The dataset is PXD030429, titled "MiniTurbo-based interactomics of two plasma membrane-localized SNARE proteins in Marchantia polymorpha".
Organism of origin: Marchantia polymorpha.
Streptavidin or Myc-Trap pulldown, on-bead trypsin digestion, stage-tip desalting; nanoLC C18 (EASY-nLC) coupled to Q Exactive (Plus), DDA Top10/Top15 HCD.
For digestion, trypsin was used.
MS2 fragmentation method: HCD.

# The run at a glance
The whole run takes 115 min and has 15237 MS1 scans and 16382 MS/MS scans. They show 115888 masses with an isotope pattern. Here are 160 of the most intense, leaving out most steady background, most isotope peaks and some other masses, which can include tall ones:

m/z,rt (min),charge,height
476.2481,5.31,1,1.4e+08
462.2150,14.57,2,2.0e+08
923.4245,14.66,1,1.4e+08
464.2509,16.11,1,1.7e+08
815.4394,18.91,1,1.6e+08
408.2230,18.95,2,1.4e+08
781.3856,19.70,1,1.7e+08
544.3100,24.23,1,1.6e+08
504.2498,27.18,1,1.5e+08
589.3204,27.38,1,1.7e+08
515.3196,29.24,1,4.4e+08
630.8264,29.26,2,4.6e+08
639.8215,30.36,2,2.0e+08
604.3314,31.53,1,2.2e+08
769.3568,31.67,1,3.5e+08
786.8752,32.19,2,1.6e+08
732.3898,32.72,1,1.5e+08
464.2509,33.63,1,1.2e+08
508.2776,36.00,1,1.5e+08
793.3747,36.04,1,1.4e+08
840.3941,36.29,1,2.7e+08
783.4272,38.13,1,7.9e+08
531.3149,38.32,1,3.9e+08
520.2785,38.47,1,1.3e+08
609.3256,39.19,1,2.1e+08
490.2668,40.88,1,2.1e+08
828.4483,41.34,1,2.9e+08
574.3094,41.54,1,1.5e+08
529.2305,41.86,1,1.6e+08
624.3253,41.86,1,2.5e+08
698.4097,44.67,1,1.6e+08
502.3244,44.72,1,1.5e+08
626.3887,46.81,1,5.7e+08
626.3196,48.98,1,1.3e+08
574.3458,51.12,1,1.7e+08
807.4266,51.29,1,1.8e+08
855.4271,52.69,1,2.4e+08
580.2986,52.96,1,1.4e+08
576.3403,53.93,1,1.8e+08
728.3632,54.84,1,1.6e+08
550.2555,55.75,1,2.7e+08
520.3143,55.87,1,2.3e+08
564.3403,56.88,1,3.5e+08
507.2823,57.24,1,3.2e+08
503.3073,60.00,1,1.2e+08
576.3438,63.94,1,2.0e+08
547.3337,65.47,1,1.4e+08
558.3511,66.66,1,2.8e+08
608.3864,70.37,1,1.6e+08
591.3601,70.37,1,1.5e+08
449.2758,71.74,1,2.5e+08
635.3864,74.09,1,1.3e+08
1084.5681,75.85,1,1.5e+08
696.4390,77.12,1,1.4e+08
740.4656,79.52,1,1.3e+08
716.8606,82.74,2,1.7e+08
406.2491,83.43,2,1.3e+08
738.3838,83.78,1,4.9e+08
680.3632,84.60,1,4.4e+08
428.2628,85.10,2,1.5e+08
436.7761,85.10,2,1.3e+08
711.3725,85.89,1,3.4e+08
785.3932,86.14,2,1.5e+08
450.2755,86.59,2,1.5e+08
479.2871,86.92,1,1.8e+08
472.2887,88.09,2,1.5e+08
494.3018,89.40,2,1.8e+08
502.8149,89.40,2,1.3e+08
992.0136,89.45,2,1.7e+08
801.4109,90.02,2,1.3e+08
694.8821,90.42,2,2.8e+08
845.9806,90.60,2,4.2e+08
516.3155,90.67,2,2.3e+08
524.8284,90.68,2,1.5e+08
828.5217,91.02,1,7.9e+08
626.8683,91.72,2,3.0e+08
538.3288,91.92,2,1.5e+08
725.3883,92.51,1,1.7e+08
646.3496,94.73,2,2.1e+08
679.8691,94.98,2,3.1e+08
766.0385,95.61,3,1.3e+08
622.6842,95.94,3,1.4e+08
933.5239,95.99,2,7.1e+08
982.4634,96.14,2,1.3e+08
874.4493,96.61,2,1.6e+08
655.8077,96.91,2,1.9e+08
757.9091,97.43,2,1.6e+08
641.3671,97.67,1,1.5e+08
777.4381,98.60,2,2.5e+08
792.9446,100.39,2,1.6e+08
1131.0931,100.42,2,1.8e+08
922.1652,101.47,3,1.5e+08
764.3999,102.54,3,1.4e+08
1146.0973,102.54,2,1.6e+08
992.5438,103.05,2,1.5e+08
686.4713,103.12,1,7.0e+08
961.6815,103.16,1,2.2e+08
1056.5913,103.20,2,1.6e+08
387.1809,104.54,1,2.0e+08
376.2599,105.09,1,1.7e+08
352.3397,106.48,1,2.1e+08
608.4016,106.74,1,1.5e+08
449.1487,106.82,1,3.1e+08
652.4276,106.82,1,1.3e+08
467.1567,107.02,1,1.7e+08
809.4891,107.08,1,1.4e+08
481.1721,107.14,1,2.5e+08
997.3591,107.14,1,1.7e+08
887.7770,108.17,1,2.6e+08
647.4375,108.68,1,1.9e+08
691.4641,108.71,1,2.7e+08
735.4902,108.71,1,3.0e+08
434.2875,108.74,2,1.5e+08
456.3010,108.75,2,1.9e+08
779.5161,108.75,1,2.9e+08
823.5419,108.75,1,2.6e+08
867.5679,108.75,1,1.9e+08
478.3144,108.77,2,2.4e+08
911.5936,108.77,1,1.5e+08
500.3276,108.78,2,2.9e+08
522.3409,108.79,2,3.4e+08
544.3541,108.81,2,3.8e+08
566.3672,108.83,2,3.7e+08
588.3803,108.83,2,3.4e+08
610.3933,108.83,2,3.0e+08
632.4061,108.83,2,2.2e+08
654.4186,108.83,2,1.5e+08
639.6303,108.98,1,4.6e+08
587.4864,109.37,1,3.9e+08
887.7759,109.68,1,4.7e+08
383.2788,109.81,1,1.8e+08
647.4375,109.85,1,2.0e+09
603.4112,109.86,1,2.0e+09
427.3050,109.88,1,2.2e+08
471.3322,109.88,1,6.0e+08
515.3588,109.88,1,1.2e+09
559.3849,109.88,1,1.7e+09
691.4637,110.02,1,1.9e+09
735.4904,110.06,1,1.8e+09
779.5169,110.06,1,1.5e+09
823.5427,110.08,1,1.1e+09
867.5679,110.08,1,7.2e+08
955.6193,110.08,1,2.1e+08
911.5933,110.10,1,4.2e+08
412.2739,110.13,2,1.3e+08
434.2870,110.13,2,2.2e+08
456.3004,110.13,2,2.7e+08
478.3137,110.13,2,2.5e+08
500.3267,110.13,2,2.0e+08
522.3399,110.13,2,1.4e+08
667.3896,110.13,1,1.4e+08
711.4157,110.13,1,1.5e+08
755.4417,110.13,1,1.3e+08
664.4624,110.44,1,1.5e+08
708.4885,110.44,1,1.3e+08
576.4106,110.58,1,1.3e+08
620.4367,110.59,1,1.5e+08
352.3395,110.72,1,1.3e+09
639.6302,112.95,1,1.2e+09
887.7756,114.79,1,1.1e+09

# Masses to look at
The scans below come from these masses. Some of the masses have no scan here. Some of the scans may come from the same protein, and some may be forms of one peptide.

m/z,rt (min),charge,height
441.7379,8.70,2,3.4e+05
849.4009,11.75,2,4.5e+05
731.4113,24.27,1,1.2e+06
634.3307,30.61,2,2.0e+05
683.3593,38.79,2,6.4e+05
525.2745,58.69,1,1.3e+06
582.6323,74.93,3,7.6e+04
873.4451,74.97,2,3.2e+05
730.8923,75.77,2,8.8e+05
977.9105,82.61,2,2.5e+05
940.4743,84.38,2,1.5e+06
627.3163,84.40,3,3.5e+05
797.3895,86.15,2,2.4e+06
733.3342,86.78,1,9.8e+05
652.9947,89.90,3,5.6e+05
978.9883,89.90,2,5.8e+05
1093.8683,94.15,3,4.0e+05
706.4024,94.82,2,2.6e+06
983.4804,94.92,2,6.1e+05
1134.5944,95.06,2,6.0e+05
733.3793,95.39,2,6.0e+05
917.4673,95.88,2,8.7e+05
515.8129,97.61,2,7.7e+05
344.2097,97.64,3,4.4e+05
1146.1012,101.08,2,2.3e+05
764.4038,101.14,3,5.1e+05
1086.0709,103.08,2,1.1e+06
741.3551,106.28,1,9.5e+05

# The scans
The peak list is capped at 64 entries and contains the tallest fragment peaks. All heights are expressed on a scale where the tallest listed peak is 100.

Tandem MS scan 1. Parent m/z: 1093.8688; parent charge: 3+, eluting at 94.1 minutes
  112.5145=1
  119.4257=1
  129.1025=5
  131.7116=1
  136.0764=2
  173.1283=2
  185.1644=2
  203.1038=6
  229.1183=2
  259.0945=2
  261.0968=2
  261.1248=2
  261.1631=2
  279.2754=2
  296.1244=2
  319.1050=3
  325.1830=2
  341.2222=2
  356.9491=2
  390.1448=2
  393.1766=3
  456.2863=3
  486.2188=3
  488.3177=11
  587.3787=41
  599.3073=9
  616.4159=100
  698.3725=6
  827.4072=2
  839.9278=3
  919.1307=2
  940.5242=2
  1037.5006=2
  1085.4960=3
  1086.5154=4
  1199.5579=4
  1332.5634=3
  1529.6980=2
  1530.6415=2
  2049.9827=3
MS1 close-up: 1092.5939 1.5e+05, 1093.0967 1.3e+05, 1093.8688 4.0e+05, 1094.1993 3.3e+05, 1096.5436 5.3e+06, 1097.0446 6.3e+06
Explained peaks: none made
ID: no peptide assigned

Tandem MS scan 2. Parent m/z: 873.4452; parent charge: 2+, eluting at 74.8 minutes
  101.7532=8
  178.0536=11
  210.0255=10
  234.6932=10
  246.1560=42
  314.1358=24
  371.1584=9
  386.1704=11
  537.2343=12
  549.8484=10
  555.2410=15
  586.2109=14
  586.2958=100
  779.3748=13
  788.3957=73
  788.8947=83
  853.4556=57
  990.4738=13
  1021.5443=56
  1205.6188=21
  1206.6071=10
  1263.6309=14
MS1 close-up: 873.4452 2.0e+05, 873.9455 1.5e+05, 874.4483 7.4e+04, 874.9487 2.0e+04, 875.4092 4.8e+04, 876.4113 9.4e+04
Explained peaks: y_2 +AR at 246.1560 | y_6 at 586.2958 | y_9 +PAV at 853.4556 | y_11 +PA at 1021.5443 | y_13 +PS at 1205.6188 | y_17++ at 788.3957 | int PTD at 314.1358 | int PTDG at 371.1584 | int PTDGPS at 555.2410 | y_17++ isotope at 788.8947
ID: VAPTDGPSPAPAVPGADAR (prob. 90%)
From: Ribonuclease (AXG93_1027s1120, A0A176W327)

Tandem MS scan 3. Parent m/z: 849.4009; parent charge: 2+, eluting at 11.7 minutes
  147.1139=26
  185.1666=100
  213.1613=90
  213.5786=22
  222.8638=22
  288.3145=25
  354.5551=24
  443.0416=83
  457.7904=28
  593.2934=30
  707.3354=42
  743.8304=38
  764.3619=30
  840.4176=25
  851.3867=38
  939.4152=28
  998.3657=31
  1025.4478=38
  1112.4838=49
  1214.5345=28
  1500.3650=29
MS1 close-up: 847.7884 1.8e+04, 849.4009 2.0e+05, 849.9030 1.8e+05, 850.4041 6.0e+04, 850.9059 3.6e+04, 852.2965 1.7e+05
Explained peaks: y_1 +K at 147.1139 | y_7 at 593.2934 | y_9 +GG at 707.3354 | y_10 +G at 764.3619 | y_11 +S at 851.3867 | y_13 +SS at 1025.4478 | y_14 +S at 1112.4838 | b_2 +LV at 213.1613 | a_2 at 185.1666
ID: LVAGGSTSSSSGGGGSGSASK (prob. 90%)
From: RRM domain-containing protein (Mp_1g04100, A0AAF6ALB7)

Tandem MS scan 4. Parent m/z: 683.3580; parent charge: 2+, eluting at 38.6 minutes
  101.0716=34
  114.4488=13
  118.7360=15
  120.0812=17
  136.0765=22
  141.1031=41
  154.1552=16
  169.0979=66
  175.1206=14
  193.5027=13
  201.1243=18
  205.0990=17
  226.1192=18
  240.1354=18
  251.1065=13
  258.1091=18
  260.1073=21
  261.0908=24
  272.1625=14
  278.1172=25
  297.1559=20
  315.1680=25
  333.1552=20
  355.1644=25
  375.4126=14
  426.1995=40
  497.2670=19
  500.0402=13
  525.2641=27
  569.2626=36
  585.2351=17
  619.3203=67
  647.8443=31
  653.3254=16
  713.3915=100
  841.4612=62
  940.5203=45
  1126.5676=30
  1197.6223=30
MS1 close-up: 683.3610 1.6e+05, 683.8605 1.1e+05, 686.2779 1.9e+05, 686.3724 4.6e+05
Explained peaks: y_1 +R at 175.1206 | y_7 at 713.3915 | y_8 +Q at 841.4612 | y_9 +V at 940.5203 | y_11 +GE at 1126.5676 | y_12 +A at 1197.6223 | y_13++ +P at 647.8443 | b_2 +AP at 169.0979 | b_3 +A at 240.1354 | b_4 +G at 297.1559 | b_5 +E at 426.1995 | b_6 +V at 525.2641 | b_7 +Q at 653.3254 | a_2 at 141.1031 | int QP at 226.1192 | int AGE at 258.1091 | int PAGE at 355.1644 | Q immonium at 101.0716
ID: APAGEVQPVAEAAR (prob. 99%)
From: Ribonuclease (AXG93_1027s1120, A0A176W327)

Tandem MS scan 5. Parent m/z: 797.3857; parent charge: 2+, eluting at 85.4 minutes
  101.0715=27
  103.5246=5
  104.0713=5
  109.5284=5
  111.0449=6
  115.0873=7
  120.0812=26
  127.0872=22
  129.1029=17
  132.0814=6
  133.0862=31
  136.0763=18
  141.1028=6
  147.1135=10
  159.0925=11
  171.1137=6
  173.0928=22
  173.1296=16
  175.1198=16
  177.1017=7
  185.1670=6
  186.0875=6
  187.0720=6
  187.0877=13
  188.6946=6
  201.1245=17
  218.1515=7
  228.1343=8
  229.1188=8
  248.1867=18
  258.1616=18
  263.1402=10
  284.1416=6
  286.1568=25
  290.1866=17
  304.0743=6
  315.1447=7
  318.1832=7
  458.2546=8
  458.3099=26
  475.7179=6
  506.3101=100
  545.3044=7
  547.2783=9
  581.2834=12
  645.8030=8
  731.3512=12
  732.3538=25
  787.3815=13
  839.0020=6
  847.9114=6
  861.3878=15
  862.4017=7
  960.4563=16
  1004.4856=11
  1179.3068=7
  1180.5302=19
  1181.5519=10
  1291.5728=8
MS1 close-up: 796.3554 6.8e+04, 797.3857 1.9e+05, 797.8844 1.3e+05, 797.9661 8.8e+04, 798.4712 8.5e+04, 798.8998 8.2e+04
Explained peaks: y_1 +K at 147.1135 | y_2 +A at 218.1515 | y_5 +AEE at 547.2783 | y_7 +GQ at 732.3538 | y_8 +E at 861.3878 | y_9 +V at 960.4563 | y_11 +GY at 1180.5302 | b_2 +VW at 286.1568 | b_7 at 862.4017 | y_1-H2O at 129.1029 | y_2-NH3 at 201.1245 | y_12-NH3 at 1291.5728 | y_12-H2O++ at 645.8030 | a_2 at 258.1616 | Q immonium at 101.0715 | Y immonium at 136.0763 | W immonium at 159.0925
ID: VWQGYVEGQAEEAK (prob. 90%)
From: Ribonuclease (AXG93_1027s1120, A0A176W327)

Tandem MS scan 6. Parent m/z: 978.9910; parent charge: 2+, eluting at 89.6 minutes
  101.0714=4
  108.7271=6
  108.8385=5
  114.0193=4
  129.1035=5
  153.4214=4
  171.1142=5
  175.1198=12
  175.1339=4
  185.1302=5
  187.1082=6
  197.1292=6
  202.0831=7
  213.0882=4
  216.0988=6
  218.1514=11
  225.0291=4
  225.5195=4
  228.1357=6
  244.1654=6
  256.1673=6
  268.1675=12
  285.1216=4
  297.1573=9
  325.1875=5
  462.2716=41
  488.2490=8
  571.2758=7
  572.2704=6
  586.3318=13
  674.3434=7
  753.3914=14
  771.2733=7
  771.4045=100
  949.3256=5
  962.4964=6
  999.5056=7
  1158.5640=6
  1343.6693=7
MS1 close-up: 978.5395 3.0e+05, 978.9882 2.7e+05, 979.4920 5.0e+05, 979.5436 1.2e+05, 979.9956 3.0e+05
Explained peaks: y_2 +AK at 218.1514 | y_4 +PF at 462.2716 | y_6 +PD at 674.3434 | y_7 +P at 771.4045 | y_9 +EV at 999.5056 | b_2 +LA at 185.1302 | b_3 +A at 256.1673 | y_1-H2O at 129.1035 | y_7-H2O at 753.3914 | b_4-H2O at 325.1875 | int VP at 197.1292 | int SN at 202.0831 | int PD at 213.0882
ID: LAASNSAANSAEVPPDPFAK (prob. 90%)
From: Ribonuclease (AXG93_1027s1120, A0A176W327)

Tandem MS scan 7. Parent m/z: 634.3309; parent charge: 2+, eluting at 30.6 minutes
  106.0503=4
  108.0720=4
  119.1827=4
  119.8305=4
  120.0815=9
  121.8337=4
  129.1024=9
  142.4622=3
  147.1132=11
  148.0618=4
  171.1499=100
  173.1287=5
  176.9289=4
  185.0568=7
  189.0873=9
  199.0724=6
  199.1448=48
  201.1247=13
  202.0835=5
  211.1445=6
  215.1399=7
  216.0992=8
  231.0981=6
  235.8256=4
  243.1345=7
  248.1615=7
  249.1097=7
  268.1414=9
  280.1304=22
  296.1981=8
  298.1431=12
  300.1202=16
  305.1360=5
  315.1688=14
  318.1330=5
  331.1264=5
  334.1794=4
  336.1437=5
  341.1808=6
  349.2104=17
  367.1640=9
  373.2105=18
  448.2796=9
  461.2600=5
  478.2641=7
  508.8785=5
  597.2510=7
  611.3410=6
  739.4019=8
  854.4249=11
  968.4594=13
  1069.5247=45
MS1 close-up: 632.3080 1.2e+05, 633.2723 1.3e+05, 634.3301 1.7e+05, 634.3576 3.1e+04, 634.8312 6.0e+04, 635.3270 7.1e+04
Explained peaks: y_1 +K at 147.1132 | y_2 +T at 248.1615 | y_3 +T at 349.2104 | y_4 +V at 448.2796 | y_5 +Y at 611.3410 | y_6 +Q at 739.4019 | y_7 +D at 854.4249 | y_8 +N at 968.4594 | y_9 +T at 1069.5247 | b_2 +VV at 199.1448 | y_1-H2O at 129.1024 | a_2 at 171.1499 | int VT-CO at 173.1287 | int VT at 201.1247 | int TN at 216.0992 | int VTN at 315.1688 | int TND at 331.1264
ID: VVTNDQYVTTK (prob. 99%)
From: peptidylprolyl isomerase (AXG93_3678s1060, A0A176W7Y0)

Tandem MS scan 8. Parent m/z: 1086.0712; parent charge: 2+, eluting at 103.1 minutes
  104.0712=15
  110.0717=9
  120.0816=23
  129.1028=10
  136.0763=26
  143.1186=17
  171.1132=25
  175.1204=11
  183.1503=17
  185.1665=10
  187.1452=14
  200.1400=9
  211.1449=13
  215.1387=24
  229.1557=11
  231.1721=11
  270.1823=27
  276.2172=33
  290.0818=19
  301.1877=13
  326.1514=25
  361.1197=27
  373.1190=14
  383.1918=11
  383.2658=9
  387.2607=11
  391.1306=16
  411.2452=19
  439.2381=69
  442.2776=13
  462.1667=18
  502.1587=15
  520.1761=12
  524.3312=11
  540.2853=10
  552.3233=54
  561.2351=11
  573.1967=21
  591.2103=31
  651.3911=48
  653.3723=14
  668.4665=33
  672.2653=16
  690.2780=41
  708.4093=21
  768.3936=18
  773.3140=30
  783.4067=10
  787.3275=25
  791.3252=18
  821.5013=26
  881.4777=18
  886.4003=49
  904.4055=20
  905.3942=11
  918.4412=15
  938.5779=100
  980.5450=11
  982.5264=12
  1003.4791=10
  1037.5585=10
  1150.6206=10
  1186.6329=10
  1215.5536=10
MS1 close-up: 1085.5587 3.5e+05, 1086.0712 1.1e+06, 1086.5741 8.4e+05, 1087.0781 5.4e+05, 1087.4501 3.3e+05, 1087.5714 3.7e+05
Explained peaks: y_2 +LV at 231.1721 | y_4 +VG at 387.2607 | y_9 at 938.5779 | b_3 +ETC[Carbamidomethyl] at 391.1306 | b_4 +E at 520.1761 | b_5 +A at 591.2103 | b_6 +V at 690.2780 | b_7 +T at 791.3252 | b_8 +I at 904.4055 | b_9 +V at 1003.4791 | y_3-H2O at 270.1823 | b_3-H2O at 373.1190 | b_4-H2O at 502.1587 | b_5-H2O at 573.1967 | b_6-H2O at 672.2653 | b_7-H2O at 773.3140 | b_8-H2O at 886.4003 | b_11-H2O at 1215.5536 | int PPM at 326.1514 | int C[Carbamidomethyl]EA at 361.1197 | int IIVG at 383.2658 | int PPMI at 439.2381 | int TC[Carbamidomethyl]EA at 462.1667 | int PPMII at 552.3233 | int PPMIIV at 651.3911
ID: ETC[Carbamidomethyl]EAVTIVETPPMIIVGLV (prob. 99%)
From: Ribosomal protein L3 (AXG93_461s1200, A0A176VDP4)

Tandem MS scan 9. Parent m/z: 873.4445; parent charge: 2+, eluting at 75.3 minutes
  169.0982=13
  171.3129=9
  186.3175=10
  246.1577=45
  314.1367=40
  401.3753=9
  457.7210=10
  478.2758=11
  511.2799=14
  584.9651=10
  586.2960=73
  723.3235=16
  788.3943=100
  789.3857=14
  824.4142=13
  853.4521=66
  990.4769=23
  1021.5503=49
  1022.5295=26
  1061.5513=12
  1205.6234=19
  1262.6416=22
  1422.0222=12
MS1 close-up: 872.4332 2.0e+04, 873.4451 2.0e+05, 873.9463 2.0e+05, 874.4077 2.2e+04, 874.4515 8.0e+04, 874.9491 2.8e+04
Same precursor as scan 2. The peaks in common include that scan's y_2, y_6, y_9, y_11, y_13 and y_17++.
Explained peaks: y_2 +AR at 246.1577 | y_6 at 586.2960 | y_9 +PAV at 853.4521 | y_11 +PA at 1021.5503 | y_11++ at 511.2799 | y_13 +PS at 1205.6234 | y_14 +G at 1262.6416 | y_17++ +PTD at 788.3943 | b_11 at 990.4769 | int AP at 169.0982 | int PTD at 314.1367
ID: VAPTDGPSPAPAVPGADAR (prob. 90%)
From: Ribonuclease (AXG93_1027s1120, A0A176W327)

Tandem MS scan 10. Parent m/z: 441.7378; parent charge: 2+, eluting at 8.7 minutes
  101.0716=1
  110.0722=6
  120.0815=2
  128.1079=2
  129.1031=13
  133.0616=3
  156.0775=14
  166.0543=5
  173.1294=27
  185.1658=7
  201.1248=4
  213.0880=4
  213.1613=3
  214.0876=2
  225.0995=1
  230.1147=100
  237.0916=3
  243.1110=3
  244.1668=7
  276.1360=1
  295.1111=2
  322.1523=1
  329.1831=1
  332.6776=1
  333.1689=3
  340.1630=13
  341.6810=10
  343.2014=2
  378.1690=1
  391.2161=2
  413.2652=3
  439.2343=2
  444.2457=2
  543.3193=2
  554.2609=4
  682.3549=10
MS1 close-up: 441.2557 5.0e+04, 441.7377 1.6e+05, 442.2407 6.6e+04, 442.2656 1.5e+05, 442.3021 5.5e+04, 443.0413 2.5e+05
Explained peaks: y_3 +TYR at 439.2343 | b_2 +QT at 230.1147 | b_3 +I at 343.2014 | b_4 +T at 444.2457 | b_2-NH3 at 213.0880 | a_1 at 101.0716
ID: QTITTYR (prob. 60%)
From: Phosphoglycerate mutase-like protein (Mp_7g10690, A0AAF6BY64), if the peptide is right

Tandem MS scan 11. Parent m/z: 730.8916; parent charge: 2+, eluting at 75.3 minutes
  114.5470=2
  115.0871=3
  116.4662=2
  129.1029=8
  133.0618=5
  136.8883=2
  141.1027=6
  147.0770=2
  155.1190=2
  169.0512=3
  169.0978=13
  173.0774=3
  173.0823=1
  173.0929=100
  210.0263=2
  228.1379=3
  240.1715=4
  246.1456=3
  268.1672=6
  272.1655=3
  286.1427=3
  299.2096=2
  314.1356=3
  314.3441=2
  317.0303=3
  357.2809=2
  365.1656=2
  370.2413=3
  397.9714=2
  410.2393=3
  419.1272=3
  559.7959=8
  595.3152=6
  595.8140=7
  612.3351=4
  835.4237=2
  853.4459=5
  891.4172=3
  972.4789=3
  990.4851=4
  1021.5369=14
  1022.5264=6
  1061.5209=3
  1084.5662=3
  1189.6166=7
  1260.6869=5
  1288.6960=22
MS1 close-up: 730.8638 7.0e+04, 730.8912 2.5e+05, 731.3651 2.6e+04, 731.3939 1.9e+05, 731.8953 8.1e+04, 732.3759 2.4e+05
Explained peaks: y_2 +PG at 173.0929 | y_3 +V at 272.1655 | b_3 +KVA at 299.2096 | b_6 +PTD at 612.3351 | b_9 +GPS at 853.4459 | b_11 +PA at 1021.5369 | b_12++ +P at 559.7959 | b_13 +A at 1189.6166 | b_13++ at 595.3152 | b_14 +V at 1288.6960 | b_9-H2O at 835.4237 | int AP-CO at 141.1027 | int AP at 169.0978 | int VAP at 268.1672 | int PTD at 314.1356 | b_13++ isotope at 595.8140
ID: KVAPTDGPSPAPAVPG (prob. 90%)
From: Ribonuclease (AXG93_1027s1120, A0A176W327)

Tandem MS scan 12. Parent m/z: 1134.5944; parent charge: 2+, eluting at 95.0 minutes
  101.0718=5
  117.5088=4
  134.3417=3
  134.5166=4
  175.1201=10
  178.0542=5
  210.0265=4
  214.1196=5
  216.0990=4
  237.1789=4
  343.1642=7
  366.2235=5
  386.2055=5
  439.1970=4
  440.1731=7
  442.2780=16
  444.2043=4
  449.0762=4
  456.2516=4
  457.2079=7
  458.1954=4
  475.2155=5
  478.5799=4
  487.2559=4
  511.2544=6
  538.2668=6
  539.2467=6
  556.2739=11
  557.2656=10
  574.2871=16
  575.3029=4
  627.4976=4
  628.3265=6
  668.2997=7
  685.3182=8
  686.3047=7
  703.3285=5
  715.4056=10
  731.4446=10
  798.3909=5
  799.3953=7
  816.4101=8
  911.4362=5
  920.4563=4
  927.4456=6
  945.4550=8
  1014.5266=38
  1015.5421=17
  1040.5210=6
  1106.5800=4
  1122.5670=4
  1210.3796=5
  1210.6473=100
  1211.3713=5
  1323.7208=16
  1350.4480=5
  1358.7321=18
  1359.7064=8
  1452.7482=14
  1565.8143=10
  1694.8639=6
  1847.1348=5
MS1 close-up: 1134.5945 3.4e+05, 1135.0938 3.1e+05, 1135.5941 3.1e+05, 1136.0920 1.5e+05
Explained peaks: y_1 +R at 175.1201 | y_4 +PAV at 442.2780 | y_7 +ATT at 715.4056 | y_10 +PSD at 1014.5266 | y_12 +PV at 1210.6473 | y_13 +L at 1323.7208 | y_14 +E at 1452.7482 | y_16 +EI at 1694.8639 | b_5 at 475.2155 | b_6 +V at 574.2871 | b_7 +E at 703.3285 | b_8 +I at 816.4101 | b_9 +E at 945.4550 | b_4-H2O at 343.1642 | b_5-H2O at 457.2079 | b_5-NH3 at 458.1954 | b_6-H2O at 556.2739 | b_6-NH3 at 557.2656 | b_7-H2O at 685.3182 | b_7-NH3 at 686.3047 | b_8-H2O at 798.3909 | b_8-NH3 at 799.3953 | b_9-H2O at 927.4456 | b_10-H2O at 1040.5210 | int NV at 214.1196 | int TN at 216.0990 | int ATNV at 386.2055
ID: STATNVEIELPVPSDATTPAVR (prob. 90%)
From: MHD domain-containing protein (AXG93_4368s1540, A0A176VY07)

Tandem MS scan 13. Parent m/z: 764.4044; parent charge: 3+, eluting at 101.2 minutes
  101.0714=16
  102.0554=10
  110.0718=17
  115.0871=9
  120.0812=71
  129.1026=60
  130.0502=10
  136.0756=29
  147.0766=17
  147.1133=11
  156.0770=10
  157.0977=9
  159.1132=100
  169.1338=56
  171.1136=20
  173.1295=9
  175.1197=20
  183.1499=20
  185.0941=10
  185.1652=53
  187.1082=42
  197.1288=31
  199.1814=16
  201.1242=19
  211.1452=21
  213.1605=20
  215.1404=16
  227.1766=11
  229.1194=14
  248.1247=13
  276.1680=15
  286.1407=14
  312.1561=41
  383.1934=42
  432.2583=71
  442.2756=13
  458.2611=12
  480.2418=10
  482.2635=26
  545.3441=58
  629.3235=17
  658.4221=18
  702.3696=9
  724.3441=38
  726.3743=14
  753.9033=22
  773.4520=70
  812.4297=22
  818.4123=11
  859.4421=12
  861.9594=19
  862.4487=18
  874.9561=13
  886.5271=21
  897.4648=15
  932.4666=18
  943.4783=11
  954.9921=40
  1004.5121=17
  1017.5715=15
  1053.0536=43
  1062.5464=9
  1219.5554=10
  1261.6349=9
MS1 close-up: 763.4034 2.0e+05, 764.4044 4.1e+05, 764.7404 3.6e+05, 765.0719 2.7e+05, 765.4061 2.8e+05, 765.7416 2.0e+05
Explained peaks: y_1 +R at 175.1197 | y_2 +T at 276.1680 | y_4 +GV at 432.2583 | y_5 +I at 545.3441 | y_6 +I at 658.4221 | y_7 +D at 773.4520 | y_8 +I at 886.5271 | y_9 +M at 1017.5715 | y_11 +DE at 1261.6349 | y_14++ +FSK at 812.4297 | y_15++ +V at 861.9594 | y_16++ +A at 897.4648 | y_17++ +D at 954.9921 | y_18++ +V at 1004.5121 | y_19++ +P at 1053.0536 | y_19+++ at 702.3696 | b_2 +SV at 187.1082 | b_5-H2O at 480.2418 | a_2 at 159.1132 | int GV-CO at 129.1026 | int GV at 157.0977 | int VP-CO at 169.1338 | int AV at 171.1136 | int VT-CO at 173.1295 | int VP at 197.1288 | int II-CO at 199.1814 | int VT at 201.1242 | int II at 227.1766 | int ID at 229.1194 | int VDA at 286.1407 | int PVD at 312.1561 | int PVDA at 383.1934 | int PVDAV at 482.2635 | E immonium at 102.0554 | F immonium at 120.0812
ID: SVPVDAVFSKDEMIDIIGVTR (prob. 99%)
From: Ribosomal protein L3 (AXG93_461s1200, A0A176VDP4)

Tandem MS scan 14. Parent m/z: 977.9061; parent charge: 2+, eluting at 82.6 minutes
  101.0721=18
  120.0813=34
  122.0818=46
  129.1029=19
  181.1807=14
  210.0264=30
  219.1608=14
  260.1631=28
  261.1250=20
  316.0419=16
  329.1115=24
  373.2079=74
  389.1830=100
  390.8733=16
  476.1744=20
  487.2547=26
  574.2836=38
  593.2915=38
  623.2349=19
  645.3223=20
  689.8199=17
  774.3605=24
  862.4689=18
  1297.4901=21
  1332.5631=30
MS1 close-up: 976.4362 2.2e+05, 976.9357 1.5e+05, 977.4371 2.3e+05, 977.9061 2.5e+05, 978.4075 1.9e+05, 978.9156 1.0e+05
Explained peaks: y_3 +PEK at 373.2079 | y_4 +N at 487.2547 | y_5 +S at 574.2836 | y_6 +A at 645.3223 | y_7 +E at 774.3605 | b_6 at 623.2349 | y_1-H2O at 129.1029 | b_4-H2O at 329.1115 | b_5-H2O at 476.1744 | F immonium at 120.0813
ID: DSGSFENELSDEASNPEK (prob. 90%)
From: NADPH-protochlorophyllide oxidoreductase (AXG93_3825s1070, A0A176W842)

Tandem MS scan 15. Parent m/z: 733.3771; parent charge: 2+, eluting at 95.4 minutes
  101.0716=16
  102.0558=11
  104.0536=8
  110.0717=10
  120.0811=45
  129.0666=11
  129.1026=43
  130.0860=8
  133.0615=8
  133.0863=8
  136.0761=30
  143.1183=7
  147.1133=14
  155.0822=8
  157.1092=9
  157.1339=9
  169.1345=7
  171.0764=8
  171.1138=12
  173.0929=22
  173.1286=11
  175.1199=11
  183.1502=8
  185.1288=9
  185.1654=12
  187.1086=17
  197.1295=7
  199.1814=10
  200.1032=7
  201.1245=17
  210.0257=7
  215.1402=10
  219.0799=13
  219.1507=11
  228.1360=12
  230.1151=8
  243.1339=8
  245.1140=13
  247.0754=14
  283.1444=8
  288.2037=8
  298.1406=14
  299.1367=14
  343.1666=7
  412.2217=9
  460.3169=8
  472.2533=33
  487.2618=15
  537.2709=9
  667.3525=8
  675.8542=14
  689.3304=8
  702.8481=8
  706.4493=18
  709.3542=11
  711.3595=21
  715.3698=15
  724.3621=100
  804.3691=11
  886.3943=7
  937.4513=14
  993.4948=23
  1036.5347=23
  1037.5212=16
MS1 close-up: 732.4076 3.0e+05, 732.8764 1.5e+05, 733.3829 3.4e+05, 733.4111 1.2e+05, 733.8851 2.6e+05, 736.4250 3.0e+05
Explained peaks: y_1 +K at 147.1133 | y_5 at 537.2709 | y_7 +TA at 709.3542 | y_10 +VDL at 1036.5347 | b_2 +AG at 129.0666 | y_1-H2O at 129.1026 | y_1-NH3 at 130.0860 | b_4-H2O at 299.1367 | b_5-H2O at 412.2217 | a_2 at 101.0716 | int TAG at 230.1151 | E immonium at 102.0558 | F immonium at 120.0811
ID: AGSTIVDLTAGGEFK (prob. 80%)
From: Threonylcarbamoyl-AMP synthase (Mp_6g07020, A0AAF6BPD3), if the peptide is right

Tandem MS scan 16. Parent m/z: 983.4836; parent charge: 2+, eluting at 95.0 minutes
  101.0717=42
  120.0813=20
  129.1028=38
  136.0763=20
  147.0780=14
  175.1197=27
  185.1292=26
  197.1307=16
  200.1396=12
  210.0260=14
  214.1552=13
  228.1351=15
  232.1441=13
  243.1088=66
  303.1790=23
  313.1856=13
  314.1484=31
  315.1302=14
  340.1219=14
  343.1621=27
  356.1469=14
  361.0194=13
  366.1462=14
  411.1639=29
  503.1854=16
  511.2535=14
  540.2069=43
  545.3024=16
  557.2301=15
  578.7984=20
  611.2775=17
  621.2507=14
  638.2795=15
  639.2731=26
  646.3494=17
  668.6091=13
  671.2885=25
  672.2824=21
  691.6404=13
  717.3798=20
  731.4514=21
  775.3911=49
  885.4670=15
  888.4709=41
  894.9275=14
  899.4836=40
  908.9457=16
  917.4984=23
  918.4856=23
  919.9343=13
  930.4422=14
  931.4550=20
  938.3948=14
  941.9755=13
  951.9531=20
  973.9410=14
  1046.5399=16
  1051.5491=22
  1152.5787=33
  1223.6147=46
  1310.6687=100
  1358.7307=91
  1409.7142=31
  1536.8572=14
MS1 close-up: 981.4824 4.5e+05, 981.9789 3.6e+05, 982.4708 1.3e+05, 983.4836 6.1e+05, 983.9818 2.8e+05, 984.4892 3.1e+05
Explained peaks: y_1 +R at 175.1197 | y_2 +Q at 303.1790 | y_4 +LE at 545.3024 | y_6 +TE at 775.3911 | y_7 +I at 888.4709 | y_8 +Y at 1051.5491 | y_9 +T at 1152.5787 | y_10 +A at 1223.6147 | y_11 +S at 1310.6687 | y_12 +V at 1409.7142 | b_3 +GGQ at 243.1088 | b_4 +A at 314.1484 | b_6 +NE at 557.2301 | b_5-NH3 at 411.1639 | b_6-NH3 at 540.2069 | b_7-H2O at 638.2795 | b_7-NH3 at 639.2731 | int ANE at 315.1302 | int NEV at 343.1621 | Q immonium at 101.0717 | Y immonium at 136.0763
ID: GGQANEVSATYITELEQR (prob. 99%)
From: Ribonuclease (AXG93_1027s1120, A0A176W327)

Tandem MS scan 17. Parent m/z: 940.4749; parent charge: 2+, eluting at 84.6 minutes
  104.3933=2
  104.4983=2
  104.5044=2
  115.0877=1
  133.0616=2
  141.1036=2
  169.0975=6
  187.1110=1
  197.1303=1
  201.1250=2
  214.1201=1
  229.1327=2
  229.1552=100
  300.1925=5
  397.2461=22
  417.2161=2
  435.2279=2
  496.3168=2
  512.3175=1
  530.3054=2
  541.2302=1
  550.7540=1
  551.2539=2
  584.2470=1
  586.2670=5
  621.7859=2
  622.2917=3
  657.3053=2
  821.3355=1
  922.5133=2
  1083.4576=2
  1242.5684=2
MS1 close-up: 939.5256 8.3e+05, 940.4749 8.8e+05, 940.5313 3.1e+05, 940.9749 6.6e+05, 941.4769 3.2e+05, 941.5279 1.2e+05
Explained peaks: y_2 +PL at 229.1552 | y_3 +A at 300.1925 | y_4 +P at 397.2461 | y_5 +V at 496.3168 | b_14 at 1242.5684 | b_12-NH3 at 1083.4576 | int PA-CO at 141.1036 | int PA at 169.0975 | int VP at 197.1303 | int AAA at 214.1201
ID: LNGEGATAEGEAAAAAVPAPL (prob. 90%)
From: Ribonuclease (AXG93_1027s1120, A0A176W327)

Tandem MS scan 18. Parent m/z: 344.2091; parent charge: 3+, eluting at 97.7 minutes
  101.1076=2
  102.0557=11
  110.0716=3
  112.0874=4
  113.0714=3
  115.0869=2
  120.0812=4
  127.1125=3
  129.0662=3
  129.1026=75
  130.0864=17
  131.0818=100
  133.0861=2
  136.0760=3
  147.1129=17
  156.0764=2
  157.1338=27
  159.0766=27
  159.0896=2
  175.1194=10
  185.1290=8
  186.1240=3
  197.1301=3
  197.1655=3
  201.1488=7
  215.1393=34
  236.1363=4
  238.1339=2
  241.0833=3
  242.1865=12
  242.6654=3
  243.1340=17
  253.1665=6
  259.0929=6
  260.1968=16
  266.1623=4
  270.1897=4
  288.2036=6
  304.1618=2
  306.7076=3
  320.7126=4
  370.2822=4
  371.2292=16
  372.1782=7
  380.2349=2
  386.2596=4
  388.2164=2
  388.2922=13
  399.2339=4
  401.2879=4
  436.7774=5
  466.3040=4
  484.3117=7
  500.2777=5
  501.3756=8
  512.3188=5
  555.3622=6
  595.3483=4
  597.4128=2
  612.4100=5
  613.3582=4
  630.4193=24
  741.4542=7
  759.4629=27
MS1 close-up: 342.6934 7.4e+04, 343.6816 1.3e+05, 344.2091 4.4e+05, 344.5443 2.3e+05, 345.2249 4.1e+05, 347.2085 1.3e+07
Explained peaks: y_1 +K at 147.1129 | y_2 +L at 260.1968 | y_3 +K at 388.2922 | y_4 +I at 501.3756 | y_5 +E at 630.4193 | y_6 +E at 759.4629 | y_6++ at 380.2349 | y_7++ +L at 436.7774 | b_2 +SA at 159.0766 | y_1-H2O at 129.1026 | y_1-NH3 at 130.0864 | y_2-H2O at 242.1865 | y_3-H2O at 370.2822 | y_5-H2O at 612.4100 | y_5-H2O++ at 306.7076 | y_6-H2O at 741.4542 | y_6-H2O++ at 371.2292 | a_2 at 131.0818 | int AL-CO at 157.1338 | int AL at 185.1290 | int LE-CO at 215.1393 | int EE-H2O at 241.0833 | int LE at 243.1340 | int EE at 259.0929 | int LEE at 372.1782 | int EIKL at 484.3117 | K immonium at 101.1076 | E immonium at 102.0557
ID: SALEEIKLK (prob. 99%)
From: Ribosomal protein L3 (AXG93_461s1200, A0A176VDP4)

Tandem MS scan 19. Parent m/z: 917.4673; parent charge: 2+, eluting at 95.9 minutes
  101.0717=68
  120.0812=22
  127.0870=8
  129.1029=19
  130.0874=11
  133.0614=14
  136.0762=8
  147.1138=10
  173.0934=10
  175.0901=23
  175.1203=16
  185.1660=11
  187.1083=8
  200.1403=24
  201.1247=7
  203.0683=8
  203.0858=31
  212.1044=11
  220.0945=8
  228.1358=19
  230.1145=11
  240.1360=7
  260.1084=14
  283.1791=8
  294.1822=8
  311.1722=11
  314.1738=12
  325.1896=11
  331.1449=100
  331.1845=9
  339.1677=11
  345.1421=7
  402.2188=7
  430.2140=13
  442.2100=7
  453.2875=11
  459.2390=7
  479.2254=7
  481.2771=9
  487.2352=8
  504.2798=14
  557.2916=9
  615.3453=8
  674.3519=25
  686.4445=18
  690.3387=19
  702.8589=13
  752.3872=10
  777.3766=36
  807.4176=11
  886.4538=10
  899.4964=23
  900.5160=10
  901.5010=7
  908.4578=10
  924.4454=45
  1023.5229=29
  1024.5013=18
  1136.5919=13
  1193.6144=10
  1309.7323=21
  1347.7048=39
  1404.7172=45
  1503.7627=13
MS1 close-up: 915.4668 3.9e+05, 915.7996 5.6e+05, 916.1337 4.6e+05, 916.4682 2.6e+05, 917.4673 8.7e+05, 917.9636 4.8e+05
Explained peaks: y_1 +K at 147.1138 | y_6 at 504.2798 | y_8 +GE at 690.3387 | y_9 +S at 777.3766 | y_10 +F at 924.4454 | y_11 +V at 1023.5229 | y_12 +L at 1136.5919 | y_13 +G at 1193.6144 | y_15 +PG at 1347.7048 | y_15++ at 674.3519 | y_16 +G at 1404.7172 | y_16++ at 702.8589 | y_17++ +V at 752.3872 | b_2 +AM at 203.0858 | b_3 +Q at 331.1449 | b_4 +V at 430.2140 | b_5 +G at 487.2352 | y_1-H2O at 129.1029 | y_1-NH3 at 130.0874 | y_18-H2O++ at 807.4176 | a_2 at 175.0901 | a_4 at 402.2188 | a_5 at 459.2390 | p-H2O++ at 908.4578 | int QV-CO at 200.1403 | int GPG at 212.1044 | int QV at 228.1358 | int MQ at 260.1084 | int VGPG at 311.1722 | int PGGL at 325.1896 | Q immonium at 101.0717 | F immonium at 120.0812
ID: AMQVGPGGLVFSGEGSGGVK (prob. 90%)
From: C3H1-type domain-containing protein (AXG93_2376s1040, A0A176VET2)

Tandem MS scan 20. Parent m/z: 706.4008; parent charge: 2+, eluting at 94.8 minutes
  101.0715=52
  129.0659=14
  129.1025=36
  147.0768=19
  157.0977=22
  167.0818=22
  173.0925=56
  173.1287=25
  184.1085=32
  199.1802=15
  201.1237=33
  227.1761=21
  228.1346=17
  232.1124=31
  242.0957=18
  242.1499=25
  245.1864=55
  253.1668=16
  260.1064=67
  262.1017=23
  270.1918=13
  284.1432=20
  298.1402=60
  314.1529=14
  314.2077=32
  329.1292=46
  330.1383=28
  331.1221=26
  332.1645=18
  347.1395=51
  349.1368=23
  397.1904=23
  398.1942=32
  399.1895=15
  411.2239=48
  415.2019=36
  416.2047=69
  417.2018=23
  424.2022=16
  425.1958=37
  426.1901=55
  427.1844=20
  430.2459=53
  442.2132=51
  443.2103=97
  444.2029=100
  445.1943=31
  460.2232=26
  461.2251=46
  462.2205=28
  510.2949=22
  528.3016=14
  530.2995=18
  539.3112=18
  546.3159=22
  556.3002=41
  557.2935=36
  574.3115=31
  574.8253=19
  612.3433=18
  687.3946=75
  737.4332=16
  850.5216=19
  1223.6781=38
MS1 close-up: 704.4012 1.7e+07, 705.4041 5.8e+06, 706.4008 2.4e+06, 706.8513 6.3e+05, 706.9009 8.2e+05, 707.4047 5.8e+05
Explained peaks: b_2 +LR at 270.1918 | b_7 at 737.4332 | b_8 +I at 850.5216 | b_13 at 1223.6781 | b_13++ at 612.3433 | y_3-H2O at 228.1346 | b_2-NH3 at 253.1668 | b_11-H2O++ at 539.3112 | b_12-H2O++ at 574.8253
ID: LRPLEGAIGSTAGVA (prob. 55%)
From: Ribonuclease (AXG93_1027s1120, A0A176W327), if the peptide is right

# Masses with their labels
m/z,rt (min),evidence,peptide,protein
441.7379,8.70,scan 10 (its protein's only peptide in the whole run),QTITTYR (uncertain),"Phosphoglycerate mutase-like protein (A0AAF6BY64), if the peptide is right (rests on one peptide)"
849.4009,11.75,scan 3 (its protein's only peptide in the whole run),LVAGGSTSSSSGGGGSGSASK,RRM domain-containing protein (A0AAF6ALB7) (rests on one peptide)
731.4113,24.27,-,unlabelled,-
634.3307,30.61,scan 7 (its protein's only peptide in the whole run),VVTNDQYVTTK,peptidylprolyl isomerase (A0A176W7Y0) (rests on one peptide)
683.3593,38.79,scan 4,APAGEVQPVAEAAR,Ribonuclease (A0A176W327)
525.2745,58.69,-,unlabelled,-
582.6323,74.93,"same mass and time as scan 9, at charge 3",VAPTDGPSPAPAVPGADAR,Ribonuclease (A0A176W327)
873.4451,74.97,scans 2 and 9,VAPTDGPSPAPAVPGADAR,Ribonuclease (A0A176W327)
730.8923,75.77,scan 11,KVAPTDGPSPAPAVPG,Ribonuclease (A0A176W327)
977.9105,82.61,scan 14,DSGSFENELSDEASNPEK,NADPH-protochlorophyllide oxidoreductase (A0A176W842)
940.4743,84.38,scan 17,LNGEGATAEGEAAAAAVPAPL,Ribonuclease (A0A176W327)
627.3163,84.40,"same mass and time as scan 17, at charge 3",LNGEGATAEGEAAAAAVPAPL,Ribonuclease (A0A176W327)
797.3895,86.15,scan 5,VWQGYVEGQAEEAK,Ribonuclease (A0A176W327)
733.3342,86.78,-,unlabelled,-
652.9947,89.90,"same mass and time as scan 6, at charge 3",LAASNSAANSAEVPPDPFAK,Ribonuclease (A0A176W327)
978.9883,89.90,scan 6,LAASNSAANSAEVPPDPFAK,Ribonuclease (A0A176W327)
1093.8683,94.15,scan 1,unlabelled,-
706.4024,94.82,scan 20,LRPLEGAIGSTAGVA (uncertain),"Ribonuclease (A0A176W327), if the peptide is right"
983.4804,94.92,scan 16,GGQANEVSATYITELEQR,Ribonuclease (A0A176W327)
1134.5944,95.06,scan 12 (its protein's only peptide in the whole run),STATNVEIELPVPSDATTPAVR,MHD domain-containing protein (A0A176VY07) (rests on one peptide)
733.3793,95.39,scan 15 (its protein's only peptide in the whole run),AGSTIVDLTAGGEFK (uncertain),"Threonylcarbamoyl-AMP synthase (A0AAF6BPD3), if the peptide is right (rests on one peptide)"
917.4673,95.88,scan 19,AMQVGPGGLVFSGEGSGGVK,C3H1-type domain-containing protein (A0A176VET2)
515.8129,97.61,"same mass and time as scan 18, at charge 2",SALEEIKLK,Ribosomal protein L3 (A0A176VDP4)
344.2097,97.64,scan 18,SALEEIKLK,Ribosomal protein L3 (A0A176VDP4)
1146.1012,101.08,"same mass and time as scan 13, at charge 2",SVPVDAVFSKDEMIDIIGVTR,Ribosomal protein L3 (A0A176VDP4)
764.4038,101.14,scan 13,SVPVDAVFSKDEMIDIIGVTR,Ribosomal protein L3 (A0A176VDP4)
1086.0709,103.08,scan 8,ETC[Carbamidomethyl]EAVTIVETPPMIIVGLV,Ribosomal protein L3 (A0A176VDP4)
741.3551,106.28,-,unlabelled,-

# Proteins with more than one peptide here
- Scans 2, 4, 5, 6, 9, 11, 16 and 17: 7 peptides of Ribonuclease (AXG93_1027s1120, A0A176W327). These scans cover residues 113-130, 221-255, 261-280, 463-482 and 717-730 of its 994 residues. Scan 20 may belong here too.
- Scans 8, 13 and 18: 3 peptides of Ribosomal protein L3 (AXG93_461s1200, A0A176VDP4). These scans cover residues 71-90, 205-225 and 353-361 of its 389 residues.